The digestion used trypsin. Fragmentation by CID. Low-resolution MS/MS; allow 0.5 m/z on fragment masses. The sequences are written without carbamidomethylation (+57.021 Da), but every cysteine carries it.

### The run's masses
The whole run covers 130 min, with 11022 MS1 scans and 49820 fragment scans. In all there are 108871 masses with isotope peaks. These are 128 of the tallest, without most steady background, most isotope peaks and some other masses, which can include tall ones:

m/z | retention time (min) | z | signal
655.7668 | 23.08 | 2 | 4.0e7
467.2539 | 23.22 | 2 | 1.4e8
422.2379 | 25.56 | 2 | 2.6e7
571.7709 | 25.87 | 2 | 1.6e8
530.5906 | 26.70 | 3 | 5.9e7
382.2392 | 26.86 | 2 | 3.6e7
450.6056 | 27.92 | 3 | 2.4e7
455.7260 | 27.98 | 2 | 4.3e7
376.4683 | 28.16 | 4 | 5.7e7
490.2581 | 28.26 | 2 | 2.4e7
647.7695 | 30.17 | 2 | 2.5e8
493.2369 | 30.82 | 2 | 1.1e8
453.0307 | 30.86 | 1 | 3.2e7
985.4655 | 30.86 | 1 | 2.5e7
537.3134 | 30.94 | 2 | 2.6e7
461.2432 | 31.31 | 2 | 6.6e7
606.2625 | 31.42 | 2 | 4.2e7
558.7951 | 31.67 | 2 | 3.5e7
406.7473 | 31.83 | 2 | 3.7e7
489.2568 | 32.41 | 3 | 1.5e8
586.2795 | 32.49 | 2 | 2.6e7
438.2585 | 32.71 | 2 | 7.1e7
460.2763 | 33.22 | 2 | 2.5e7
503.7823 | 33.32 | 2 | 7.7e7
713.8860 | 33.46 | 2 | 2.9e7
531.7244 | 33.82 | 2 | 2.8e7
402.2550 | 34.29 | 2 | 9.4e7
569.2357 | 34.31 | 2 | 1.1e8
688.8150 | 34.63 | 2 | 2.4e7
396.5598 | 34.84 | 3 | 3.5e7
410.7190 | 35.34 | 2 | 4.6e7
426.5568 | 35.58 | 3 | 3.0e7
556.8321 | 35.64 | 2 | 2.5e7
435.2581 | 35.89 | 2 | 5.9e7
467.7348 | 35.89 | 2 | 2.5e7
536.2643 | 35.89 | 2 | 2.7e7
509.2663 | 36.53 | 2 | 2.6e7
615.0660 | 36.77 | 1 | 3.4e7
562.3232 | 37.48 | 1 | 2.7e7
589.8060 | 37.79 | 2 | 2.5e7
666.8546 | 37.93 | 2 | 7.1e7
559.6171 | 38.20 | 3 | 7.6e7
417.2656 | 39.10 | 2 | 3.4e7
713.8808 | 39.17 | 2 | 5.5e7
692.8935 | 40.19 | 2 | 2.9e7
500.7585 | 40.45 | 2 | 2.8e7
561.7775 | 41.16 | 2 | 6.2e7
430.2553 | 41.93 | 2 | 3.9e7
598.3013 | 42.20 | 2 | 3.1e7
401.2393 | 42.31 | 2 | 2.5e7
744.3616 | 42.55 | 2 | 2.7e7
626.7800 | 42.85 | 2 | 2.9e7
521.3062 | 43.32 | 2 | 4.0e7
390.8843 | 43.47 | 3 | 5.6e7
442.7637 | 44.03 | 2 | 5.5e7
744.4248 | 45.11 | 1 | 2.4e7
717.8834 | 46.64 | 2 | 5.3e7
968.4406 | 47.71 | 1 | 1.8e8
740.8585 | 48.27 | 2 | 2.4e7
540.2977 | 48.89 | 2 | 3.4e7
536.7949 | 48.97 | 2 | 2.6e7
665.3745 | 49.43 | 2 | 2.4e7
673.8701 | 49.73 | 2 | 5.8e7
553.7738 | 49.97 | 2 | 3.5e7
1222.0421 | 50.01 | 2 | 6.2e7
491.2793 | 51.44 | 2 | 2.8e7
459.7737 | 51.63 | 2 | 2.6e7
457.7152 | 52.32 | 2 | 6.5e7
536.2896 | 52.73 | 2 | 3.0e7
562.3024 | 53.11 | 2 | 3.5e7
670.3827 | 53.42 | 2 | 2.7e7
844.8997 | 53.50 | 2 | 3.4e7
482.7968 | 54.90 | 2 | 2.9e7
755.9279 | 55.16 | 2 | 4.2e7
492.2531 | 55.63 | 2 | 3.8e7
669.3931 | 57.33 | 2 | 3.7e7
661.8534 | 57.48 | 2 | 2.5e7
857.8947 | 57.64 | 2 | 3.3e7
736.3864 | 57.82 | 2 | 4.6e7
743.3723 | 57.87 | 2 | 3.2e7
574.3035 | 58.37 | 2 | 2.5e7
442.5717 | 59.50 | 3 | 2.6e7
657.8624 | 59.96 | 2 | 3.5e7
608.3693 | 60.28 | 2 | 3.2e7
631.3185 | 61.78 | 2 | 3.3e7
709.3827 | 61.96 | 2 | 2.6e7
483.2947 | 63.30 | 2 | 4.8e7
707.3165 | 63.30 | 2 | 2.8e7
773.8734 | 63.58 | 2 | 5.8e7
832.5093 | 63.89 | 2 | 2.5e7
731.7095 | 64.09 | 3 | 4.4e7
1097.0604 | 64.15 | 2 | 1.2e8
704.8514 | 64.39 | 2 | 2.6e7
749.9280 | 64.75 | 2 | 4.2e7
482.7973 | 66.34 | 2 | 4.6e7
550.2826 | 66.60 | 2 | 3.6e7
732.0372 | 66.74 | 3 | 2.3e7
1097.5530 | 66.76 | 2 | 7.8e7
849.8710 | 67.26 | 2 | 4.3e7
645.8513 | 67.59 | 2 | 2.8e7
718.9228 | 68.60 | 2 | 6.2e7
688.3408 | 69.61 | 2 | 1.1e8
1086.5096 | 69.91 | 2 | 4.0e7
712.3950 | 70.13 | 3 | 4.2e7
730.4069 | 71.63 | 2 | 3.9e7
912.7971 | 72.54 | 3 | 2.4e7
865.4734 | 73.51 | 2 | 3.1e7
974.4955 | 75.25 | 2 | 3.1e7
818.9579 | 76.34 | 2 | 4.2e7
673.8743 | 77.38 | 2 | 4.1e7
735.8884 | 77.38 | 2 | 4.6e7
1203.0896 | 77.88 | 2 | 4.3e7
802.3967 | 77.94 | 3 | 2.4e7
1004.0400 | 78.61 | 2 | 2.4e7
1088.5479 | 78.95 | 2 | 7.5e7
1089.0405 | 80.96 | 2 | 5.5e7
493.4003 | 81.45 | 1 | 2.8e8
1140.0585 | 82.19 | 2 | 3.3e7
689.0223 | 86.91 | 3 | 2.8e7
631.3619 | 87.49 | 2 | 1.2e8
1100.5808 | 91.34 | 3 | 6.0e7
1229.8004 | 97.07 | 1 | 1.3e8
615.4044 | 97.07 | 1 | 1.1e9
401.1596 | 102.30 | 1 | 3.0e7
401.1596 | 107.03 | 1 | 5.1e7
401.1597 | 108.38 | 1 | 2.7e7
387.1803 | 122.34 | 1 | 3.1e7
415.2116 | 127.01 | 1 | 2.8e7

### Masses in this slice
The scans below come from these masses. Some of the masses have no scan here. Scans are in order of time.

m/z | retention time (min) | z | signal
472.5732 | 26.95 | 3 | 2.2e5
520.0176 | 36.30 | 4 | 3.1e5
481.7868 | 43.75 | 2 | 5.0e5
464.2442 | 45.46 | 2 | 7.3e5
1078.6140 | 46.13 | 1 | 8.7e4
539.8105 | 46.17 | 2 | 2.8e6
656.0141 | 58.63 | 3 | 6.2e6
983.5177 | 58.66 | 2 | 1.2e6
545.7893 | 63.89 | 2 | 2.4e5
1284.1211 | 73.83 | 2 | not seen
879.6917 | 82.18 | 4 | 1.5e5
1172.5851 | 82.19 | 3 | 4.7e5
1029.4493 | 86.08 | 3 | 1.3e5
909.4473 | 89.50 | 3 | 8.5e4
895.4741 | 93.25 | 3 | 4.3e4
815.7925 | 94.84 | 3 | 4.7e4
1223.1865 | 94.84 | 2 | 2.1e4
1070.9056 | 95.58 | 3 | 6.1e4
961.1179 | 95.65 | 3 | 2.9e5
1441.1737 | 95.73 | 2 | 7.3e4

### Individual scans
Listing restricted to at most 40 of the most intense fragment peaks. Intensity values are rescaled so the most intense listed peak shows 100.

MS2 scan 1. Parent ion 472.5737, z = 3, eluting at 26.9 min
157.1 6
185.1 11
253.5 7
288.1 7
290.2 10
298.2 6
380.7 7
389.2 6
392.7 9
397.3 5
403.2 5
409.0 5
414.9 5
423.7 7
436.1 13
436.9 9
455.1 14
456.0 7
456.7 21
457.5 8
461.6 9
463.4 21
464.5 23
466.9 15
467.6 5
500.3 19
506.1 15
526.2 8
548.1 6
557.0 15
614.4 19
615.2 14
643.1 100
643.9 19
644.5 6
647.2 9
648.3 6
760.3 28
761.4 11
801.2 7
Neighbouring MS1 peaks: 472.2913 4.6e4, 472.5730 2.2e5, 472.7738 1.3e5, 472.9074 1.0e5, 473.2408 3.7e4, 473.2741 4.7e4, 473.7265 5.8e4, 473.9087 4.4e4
Peak annotations: 288.1 -> y(2) +IR, 392.7 -> y(7)²⁺, 436.1 -> y(8)²⁺ +S, 557.0 -> y(10)²⁺ +LQ, 614.4 -> y(11)²⁺ +D, 643.1 -> y(12)²⁺ +G, 157.1 -> y(1)-H2O, 389.2 -> a(4), 500.3 -> b(10)²⁺ or y(9)²⁺, 466.9 -> parent-H2O³⁺
Sequence: MGDLQSGRPGEIR - almost certain, 99%

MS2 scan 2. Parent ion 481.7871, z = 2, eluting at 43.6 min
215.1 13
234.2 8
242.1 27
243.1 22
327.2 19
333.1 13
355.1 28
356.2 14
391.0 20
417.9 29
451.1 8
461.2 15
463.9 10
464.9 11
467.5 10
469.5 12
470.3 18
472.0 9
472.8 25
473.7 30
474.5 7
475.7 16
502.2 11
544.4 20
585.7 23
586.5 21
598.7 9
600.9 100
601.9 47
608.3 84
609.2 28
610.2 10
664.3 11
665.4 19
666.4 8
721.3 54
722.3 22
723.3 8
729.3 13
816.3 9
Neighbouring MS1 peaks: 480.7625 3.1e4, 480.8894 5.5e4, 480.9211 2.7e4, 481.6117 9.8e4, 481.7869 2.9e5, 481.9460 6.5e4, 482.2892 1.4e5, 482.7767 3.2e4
Peak annotations: 234.2 -> y(2) +SK, 333.1 -> y(3) +V, 461.2 -> y(4) +Q, 608.3 -> y(5) +F, 721.3 -> y(6) +I, 242.1 -> b(3) +AGI, 355.1 -> b(4) +I, 502.2 -> b(5) +F, 729.3 -> b(7) +QV, 816.3 -> b(8) +S, 327.2 -> a(4), 472.8 -> parent-H2O²⁺, 473.7 -> parent-NH3²⁺, 609.2 -> y(5) isotope, 722.3 -> y(6) isotope
Sequence: AGIIFQVSK - almost certain, 99%

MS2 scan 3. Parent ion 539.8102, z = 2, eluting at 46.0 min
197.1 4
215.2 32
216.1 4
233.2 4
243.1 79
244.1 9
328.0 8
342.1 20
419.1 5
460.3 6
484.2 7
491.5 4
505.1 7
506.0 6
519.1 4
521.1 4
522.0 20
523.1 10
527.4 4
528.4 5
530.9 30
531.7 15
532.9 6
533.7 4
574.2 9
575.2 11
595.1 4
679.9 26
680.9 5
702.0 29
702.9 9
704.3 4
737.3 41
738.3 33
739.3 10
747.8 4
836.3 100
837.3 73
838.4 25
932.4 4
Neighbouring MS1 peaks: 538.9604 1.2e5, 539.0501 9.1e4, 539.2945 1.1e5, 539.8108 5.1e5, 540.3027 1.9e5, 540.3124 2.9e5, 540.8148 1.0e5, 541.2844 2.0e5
Peak annotations: 460.3 -> y(4), 574.2 -> y(5) +N, 737.3 -> y(6) +Y, 836.3 -> y(7) +V, 243.1 -> b(2) +LE, 342.1 -> b(3) +V, 505.1 -> b(4) +Y, 932.4 -> b(8), 215.2 -> a(2), 530.9 -> parent-H2O²⁺
Sequence: LEVYNSIIK - almost certain, 99%

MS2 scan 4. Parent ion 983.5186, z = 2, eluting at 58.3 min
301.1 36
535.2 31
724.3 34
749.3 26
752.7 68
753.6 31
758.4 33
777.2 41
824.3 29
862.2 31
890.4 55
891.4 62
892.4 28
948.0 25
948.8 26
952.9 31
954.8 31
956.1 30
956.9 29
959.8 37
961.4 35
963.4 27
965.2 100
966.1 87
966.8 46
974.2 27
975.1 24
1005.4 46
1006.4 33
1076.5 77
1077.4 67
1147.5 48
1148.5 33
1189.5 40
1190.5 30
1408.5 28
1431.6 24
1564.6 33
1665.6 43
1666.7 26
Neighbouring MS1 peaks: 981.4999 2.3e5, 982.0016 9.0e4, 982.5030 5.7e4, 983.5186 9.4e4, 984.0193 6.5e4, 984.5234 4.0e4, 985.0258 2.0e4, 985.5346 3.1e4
Peak annotations: 301.1 -> y(3) +PGK, 749.3 -> y(7), 891.4 -> y(9) +AA, 1005.4 -> y(10) +N, 1076.5 -> y(11) +A, 1189.5 -> y(12) +I, 1431.6 -> y(14) +EL, 954.8 -> y(18)²⁺, 535.2 -> b(5), 777.2 -> b(7) +EL, 890.4 -> b(8) +I, 961.4 -> b(9) +A, 1564.6 -> b(15), 1665.6 -> b(16) +T, 824.3 -> b(16)-H2O²⁺, 974.2 -> parent-H2O²⁺, 892.4 -> y(9) isotope, 1006.4 -> y(10) isotope, 1077.4 -> y(11) isotope, 1190.5 -> y(12) isotope, 1666.7 -> b(16) isotope
Sequence: GKYADELIANAAYIATPGK - almost certain, 99%

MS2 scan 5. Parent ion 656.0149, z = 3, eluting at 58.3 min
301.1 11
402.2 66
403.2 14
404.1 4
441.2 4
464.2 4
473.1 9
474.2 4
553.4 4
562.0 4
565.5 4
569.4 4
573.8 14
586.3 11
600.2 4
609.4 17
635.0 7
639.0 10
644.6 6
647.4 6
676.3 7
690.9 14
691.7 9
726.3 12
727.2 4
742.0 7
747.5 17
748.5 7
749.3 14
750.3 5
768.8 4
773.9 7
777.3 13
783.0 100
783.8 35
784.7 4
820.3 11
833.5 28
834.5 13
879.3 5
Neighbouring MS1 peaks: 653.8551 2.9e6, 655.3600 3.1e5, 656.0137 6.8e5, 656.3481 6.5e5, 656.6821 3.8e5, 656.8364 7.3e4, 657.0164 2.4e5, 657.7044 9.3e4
Peak annotations: 301.1 -> y(3) +PGK, 402.2 -> y(4) +T, 473.1 -> y(5) +A, 586.3 -> y(6) +I, 820.3 -> y(8) +AY, 777.3 -> b(7), 573.8 -> b(11)²⁺, 609.4 -> b(12)²⁺ +A, 690.9 -> b(13)²⁺ +Y, 747.5 -> b(14)²⁺ +I, 783.0 -> b(15)²⁺ +A, 833.5 -> b(16)²⁺ +T, 600.2 -> b(12)-H2O²⁺, 749.3 -> y(7) or a(7)
Sequence: GKYADELIANAAYIATPGK - highly likely, 90%

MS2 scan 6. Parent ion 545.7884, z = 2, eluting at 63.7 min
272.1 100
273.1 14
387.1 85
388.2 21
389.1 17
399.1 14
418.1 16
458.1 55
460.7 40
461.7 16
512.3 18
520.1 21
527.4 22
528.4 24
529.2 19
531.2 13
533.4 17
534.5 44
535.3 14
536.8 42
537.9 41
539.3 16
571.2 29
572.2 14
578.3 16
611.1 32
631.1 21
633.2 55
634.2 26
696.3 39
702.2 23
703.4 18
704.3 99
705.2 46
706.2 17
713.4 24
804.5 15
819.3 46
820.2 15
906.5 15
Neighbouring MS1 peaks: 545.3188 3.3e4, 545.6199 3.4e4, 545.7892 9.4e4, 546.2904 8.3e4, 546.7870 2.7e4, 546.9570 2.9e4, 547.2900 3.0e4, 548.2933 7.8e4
Peak annotations: 272.1 -> y(2) +PR, 458.1 -> y(4) +AD, 571.2 -> y(5) +L, 702.2 -> y(6) +M, 460.7 -> y(8)²⁺ +FA, 389.1 -> b(4), 520.1 -> b(5) +M, 633.2 -> b(6) +L, 704.3 -> b(7) +A, 819.3 -> b(8) +D, 387.1 -> y(3) or y(7)²⁺, 536.8 -> parent-H2O²⁺, 572.2 -> y(5) isotope, 634.2 -> b(6) isotope, 705.2 -> b(7) isotope, 820.2 -> b(8) isotope
Sequence: GIFAMLADPR - almost certain, 99%

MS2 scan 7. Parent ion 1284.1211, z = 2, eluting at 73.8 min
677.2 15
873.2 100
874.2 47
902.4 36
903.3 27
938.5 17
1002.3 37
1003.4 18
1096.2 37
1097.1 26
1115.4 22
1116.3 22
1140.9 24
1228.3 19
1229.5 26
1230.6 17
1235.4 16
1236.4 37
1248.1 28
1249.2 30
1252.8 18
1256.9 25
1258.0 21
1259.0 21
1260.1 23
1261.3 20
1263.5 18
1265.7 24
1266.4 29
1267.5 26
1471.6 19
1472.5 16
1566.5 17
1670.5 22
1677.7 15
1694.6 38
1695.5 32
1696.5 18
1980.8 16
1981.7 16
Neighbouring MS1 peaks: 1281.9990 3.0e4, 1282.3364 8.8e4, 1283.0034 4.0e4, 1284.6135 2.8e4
Peak annotations: 677.2 -> y(6), 873.2 -> y(8) +PV, 1002.3 -> y(9) +E, 1115.4 -> y(10) +L, 1228.3 -> y(11) +L, 1471.6 -> y(13) +GW, 1670.5 -> y(15) +AQ, 1980.8 -> y(18) +PNV, 1140.9 -> y(22)²⁺, 1096.2 -> b(12), 1694.6 -> b(17), 1677.7 -> b(17)-NH3, 874.2 -> y(8) isotope, 1003.4 -> y(9) isotope, 1097.1 -> b(12) isotope, 1472.5 -> y(13) isotope, 1695.5 -> b(17) isotope, 1981.7 -> y(18) isotope
Sequence: ASEGGNAPNVAQGWLLEPVGDGDWK - highly likely, 90%

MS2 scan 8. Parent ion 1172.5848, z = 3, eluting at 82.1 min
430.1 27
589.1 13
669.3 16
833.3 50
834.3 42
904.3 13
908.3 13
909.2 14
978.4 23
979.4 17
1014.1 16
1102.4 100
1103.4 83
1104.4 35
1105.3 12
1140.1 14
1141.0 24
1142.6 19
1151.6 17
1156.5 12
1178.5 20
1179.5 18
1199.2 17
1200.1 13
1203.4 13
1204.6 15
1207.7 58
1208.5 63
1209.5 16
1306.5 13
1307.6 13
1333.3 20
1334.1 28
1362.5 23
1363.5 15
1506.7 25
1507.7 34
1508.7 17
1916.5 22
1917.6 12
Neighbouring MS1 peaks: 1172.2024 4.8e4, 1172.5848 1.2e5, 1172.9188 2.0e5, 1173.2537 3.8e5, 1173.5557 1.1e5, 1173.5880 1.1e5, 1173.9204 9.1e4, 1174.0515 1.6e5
Peak annotations: 589.1 -> y(5), 833.3 -> y(7) +PF, 904.3 -> y(8) +A, 1102.4 -> y(10) +PT, 1203.4 -> y(11) +T, 669.3 -> b(7), 978.4 -> b(10) +PLV, 1178.5 -> b(12) +TV, 1506.7 -> b(15) +QTV, 1207.7 -> b(24)²⁺, 1333.3 -> b(27)-H2O²⁺, 1306.5 -> b(13) or b(26)²⁺, 979.4 -> b(10) isotope, 1103.4 -> y(10) isotope, 1179.5 -> b(12) isotope
Sequence: [Acetyl]-SAAAAVRPLVTVQTVDSDMATDATPTAPFPDVMK - highly likely, 90%

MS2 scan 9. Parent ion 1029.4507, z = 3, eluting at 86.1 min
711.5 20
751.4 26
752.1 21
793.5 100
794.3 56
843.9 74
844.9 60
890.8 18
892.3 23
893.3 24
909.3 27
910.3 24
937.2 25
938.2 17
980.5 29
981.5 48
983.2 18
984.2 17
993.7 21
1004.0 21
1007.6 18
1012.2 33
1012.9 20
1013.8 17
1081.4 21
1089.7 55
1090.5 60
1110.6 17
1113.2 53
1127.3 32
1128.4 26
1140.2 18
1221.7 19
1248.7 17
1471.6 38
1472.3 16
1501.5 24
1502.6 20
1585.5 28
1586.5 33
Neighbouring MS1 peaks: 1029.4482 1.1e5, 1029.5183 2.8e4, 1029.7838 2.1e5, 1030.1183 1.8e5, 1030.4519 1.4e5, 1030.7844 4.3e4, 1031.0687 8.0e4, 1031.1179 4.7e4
Peak annotations: 1585.5 -> y(12), 793.5 -> y(12)²⁺, 843.9 -> y(13)²⁺ +T, 937.2 -> y(14)²⁺ +W, 980.5 -> y(15)²⁺ +S, 1089.7 -> y(17)²⁺ +FA, 909.3 -> b(8), 1127.3 -> b(10) +FA, 1501.5 -> b(13) +SWT, 751.4 -> b(13)²⁺, 892.3 -> b(8)-NH3, 1128.4 -> b(10) isotope, 1502.6 -> b(13) isotope, 1586.5 -> y(12) isotope
Sequence: EAFNNAYVFASWTPDTDCCEWYLVK - about even, 60%

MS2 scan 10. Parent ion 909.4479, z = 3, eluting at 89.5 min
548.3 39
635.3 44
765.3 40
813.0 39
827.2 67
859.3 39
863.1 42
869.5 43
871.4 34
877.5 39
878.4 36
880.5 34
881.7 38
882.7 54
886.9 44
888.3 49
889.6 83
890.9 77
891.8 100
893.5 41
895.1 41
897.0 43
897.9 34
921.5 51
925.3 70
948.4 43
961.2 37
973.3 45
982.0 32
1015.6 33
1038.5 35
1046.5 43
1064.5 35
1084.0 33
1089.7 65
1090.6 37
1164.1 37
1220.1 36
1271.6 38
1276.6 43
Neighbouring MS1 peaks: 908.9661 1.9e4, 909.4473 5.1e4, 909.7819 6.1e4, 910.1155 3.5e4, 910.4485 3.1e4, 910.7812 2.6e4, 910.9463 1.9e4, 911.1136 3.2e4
Peak annotations: 548.3 -> y(4), 635.3 -> y(5) +S, 877.5 -> y(7) +LE, 948.4 -> y(8) +A, 863.1 -> y(14)²⁺, 1271.6 -> y(21)²⁺, 925.3 -> b(16)²⁺, 982.0 -> b(17)²⁺ +L, 1046.5 -> b(18)²⁺ +E, 1220.1 -> b(21)²⁺ +SFL, 1276.6 -> y(11) or b(22)²⁺
Sequence: NASENDEELREYSLQALESFLLR - highly likely, 90%

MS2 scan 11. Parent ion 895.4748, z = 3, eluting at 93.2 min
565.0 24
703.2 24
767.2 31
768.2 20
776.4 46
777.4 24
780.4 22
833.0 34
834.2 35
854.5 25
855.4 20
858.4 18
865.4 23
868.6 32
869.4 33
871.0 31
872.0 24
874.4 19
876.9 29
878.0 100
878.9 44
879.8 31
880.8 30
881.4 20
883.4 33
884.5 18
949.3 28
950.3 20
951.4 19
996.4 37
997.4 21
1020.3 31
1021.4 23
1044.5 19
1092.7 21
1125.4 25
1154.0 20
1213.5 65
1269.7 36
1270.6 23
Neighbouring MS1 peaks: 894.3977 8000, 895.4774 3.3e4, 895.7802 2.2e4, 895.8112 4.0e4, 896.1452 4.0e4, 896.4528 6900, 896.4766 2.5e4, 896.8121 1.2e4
Peak annotations: 703.2 -> y(6), 834.2 -> y(7) +M, 949.3 -> y(8) +D, 1020.3 -> y(9) +A, 780.4 -> y(14)²⁺, 996.4 -> b(10), 1125.4 -> b(11) +E, 776.4 -> b(15)²⁺, 833.0 -> b(16)²⁺ +I, 868.6 -> b(17)²⁺ +A, 1092.7 -> b(21)²⁺, 1213.5 -> b(23)²⁺ +QI, 1269.7 -> b(24)²⁺ +L, 767.2 -> b(15)-H2O²⁺, 950.3 -> y(8) isotope, 997.4 -> b(10) isotope, 1021.4 -> y(9) isotope
Sequence: ILAIIDSGNVEPSELIADMDSQILK - highly likely, 90%

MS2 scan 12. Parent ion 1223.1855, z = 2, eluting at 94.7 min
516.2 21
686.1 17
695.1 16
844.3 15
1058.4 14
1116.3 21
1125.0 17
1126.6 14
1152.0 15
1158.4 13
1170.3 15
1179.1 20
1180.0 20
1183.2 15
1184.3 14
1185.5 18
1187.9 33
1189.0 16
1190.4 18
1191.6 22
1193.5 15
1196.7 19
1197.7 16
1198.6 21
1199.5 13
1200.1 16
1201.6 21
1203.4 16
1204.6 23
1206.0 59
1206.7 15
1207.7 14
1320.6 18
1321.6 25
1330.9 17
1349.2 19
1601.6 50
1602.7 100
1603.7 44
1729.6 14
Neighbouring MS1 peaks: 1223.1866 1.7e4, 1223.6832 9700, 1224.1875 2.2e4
Peak annotations: 686.1 -> y(6), 1058.4 -> y(10), 1320.6 -> y(12) +YV, 1601.6 -> y(15) +PAI, 1729.6 -> y(16) +Q, 844.3 -> b(8), 516.2 -> y(4) or b(5)
Sequence: LDSTVLSQPAIYVTSLAAVEVLR - more likely than not, 70%; LDSTVISQPAIYVTSLAAVEVLR - less likely, 20%

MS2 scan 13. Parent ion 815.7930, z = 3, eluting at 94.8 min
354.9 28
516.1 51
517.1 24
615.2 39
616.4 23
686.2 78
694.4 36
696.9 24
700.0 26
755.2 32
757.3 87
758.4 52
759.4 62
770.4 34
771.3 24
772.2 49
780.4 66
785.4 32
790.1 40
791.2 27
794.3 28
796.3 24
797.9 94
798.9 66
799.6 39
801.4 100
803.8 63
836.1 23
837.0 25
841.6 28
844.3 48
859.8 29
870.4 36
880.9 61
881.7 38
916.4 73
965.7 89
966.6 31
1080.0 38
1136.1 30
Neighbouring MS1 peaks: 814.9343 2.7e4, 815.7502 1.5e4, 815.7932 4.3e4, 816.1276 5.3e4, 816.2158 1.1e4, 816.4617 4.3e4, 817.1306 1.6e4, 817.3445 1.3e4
Peak annotations: 615.2 -> y(5), 686.2 -> y(6) +A, 757.3 -> y(7) +A, 870.4 -> y(8) +L, 801.4 -> y(15)²⁺, 844.3 -> b(8), 694.4 -> b(13)²⁺, 880.9 -> b(17)²⁺, 916.4 -> b(18)²⁺ +A, 1080.0 -> b(21)²⁺ +VEV, 1136.1 -> b(22)²⁺ +L, 836.1 -> b(16)-H2O²⁺, 516.1 -> y(4) or b(5), 965.7 -> y(18)²⁺ or b(19)²⁺, 758.4 -> y(7) isotope
Sequence: LDSTVLSQPAIYVTSLAAVEVLR - more likely than not, 70%; LDSTVISQPAIYVTSLAAVEVLR - less likely, 20%

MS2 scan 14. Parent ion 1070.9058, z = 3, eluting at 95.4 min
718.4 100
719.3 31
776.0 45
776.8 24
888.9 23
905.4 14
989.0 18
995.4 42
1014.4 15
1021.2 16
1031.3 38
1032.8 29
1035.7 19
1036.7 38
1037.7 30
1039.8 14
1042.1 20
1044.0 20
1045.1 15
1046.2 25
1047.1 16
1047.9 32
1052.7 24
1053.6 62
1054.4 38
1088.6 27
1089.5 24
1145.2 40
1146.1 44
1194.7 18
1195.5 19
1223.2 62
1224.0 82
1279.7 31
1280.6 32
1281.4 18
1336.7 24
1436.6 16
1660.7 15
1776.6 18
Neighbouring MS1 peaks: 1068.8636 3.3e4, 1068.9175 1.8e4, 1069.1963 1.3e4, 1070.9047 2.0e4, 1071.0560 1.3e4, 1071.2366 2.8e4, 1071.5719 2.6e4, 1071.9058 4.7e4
Peak annotations: 776.0 -> y(14)²⁺, 1031.3 -> y(19)²⁺, 1088.6 -> y(20)²⁺ +D, 1145.2 -> y(21)²⁺ +L, 1194.7 -> y(22)²⁺ +V, 1223.2 -> y(23)²⁺ +G, 1279.7 -> y(24)²⁺ +I, 1336.7 -> y(25)²⁺ +I, 995.4 -> y(28)³⁺ +PVD, 1035.7 -> b(11), 905.4 -> b(10)-NH3, 888.9 -> y(16)²⁺ or b(18)²⁺
Sequence: NGGPVDIIGVLDNGLLIDPHDQQSIADALLK - highly likely, 90%

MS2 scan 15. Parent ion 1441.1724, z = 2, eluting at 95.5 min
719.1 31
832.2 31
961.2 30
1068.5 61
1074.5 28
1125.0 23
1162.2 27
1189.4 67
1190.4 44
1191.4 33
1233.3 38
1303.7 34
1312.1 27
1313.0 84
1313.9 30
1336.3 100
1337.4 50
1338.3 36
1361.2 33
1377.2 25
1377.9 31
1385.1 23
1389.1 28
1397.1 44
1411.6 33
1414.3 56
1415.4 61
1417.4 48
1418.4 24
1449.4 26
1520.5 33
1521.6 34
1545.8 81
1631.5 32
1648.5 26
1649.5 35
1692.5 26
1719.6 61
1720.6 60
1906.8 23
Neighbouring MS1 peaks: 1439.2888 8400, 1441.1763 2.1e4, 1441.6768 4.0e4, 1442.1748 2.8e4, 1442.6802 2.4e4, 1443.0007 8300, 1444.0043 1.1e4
Peak annotations: 832.2 -> y(7), 961.2 -> y(8) +E, 1074.5 -> y(9) +L, 1189.4 -> y(10) +D, 1336.3 -> y(11) +F, 1449.4 -> y(12) +L, 1520.5 -> y(13) +A, 1648.5 -> y(14) +Q, 1719.6 -> y(15) +A, 1377.2 -> y(24)²⁺, 1162.2 -> b(11), 1233.3 -> b(12) +A, 1361.2 -> b(13) +Q, 1692.5 -> b(16) +ALF, 1190.4 -> y(10) isotope, 1337.4 -> y(11) isotope, 1521.6 -> y(13) isotope, 1720.6 -> y(15) isotope
Sequence: GAEPSEFEESVAQALFDLENTNNELK - highly likely, 90%

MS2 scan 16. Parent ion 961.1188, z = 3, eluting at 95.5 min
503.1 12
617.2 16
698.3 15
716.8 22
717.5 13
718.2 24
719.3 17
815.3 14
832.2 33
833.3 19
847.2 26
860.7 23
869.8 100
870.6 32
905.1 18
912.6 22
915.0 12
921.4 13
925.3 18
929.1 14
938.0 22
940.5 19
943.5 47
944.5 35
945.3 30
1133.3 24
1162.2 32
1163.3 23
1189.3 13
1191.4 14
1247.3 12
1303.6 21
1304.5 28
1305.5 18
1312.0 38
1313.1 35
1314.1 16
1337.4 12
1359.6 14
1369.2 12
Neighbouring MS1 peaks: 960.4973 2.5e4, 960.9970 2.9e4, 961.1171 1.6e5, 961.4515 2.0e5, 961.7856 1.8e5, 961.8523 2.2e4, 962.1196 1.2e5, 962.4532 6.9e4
Peak annotations: 503.1 -> y(4), 617.2 -> y(5) +N, 718.2 -> y(6) +T, 832.2 -> y(7) +N, 1189.3 -> y(10) +DLE, 860.7 -> y(15)²⁺, 847.2 -> b(8), 716.8 -> b(14)²⁺, 1133.3 -> b(21)²⁺, 1247.3 -> b(23)²⁺ +NN, 1312.0 -> b(24)²⁺ +E, 1303.6 -> y(23)-H2O²⁺, 833.3 -> y(7) isotope
Sequence: GAEPSEFEESVAQALFDLENTNNELK - highly likely, 90%

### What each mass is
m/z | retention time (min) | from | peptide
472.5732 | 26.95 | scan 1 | MGDLQSGRPGEIR
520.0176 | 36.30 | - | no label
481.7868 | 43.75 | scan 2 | AGIIFQVSK
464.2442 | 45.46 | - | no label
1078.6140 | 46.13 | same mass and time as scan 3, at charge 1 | LEVYNSIIK
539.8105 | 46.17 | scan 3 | LEVYNSIIK
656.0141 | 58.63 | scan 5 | GKYADELIANAAYIATPGK
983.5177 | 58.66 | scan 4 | GKYADELIANAAYIATPGK
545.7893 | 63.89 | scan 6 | GIFAMLADPR
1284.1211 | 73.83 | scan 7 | ASEGGNAPNVAQGWLLEPVGDGDWK
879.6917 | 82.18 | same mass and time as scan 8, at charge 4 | [Acetyl]-SAAAAVRPLVTVQTVDSDMATDATPTAPFPDVMK
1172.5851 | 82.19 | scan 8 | [Acetyl]-SAAAAVRPLVTVQTVDSDMATDATPTAPFPDVMK
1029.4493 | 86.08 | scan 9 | EAFNNAYVFASWTPDTDCCEWYLVK (uncertain)
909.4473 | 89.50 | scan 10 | NASENDEELREYSLQALESFLLR
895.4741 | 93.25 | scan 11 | ILAIIDSGNVEPSELIADMDSQILK
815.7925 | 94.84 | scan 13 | LDSTVLSQPAIYVTSLAAVEVLR (I or L uncertain)
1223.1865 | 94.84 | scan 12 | LDSTVLSQPAIYVTSLAAVEVLR (I or L uncertain)
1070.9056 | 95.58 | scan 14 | NGGPVDIIGVLDNGLLIDPHDQQSIADALLK
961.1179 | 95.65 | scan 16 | GAEPSEFEESVAQALFDLENTNNELK
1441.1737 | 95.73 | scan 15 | GAEPSEFEESVAQALFDLENTNNELK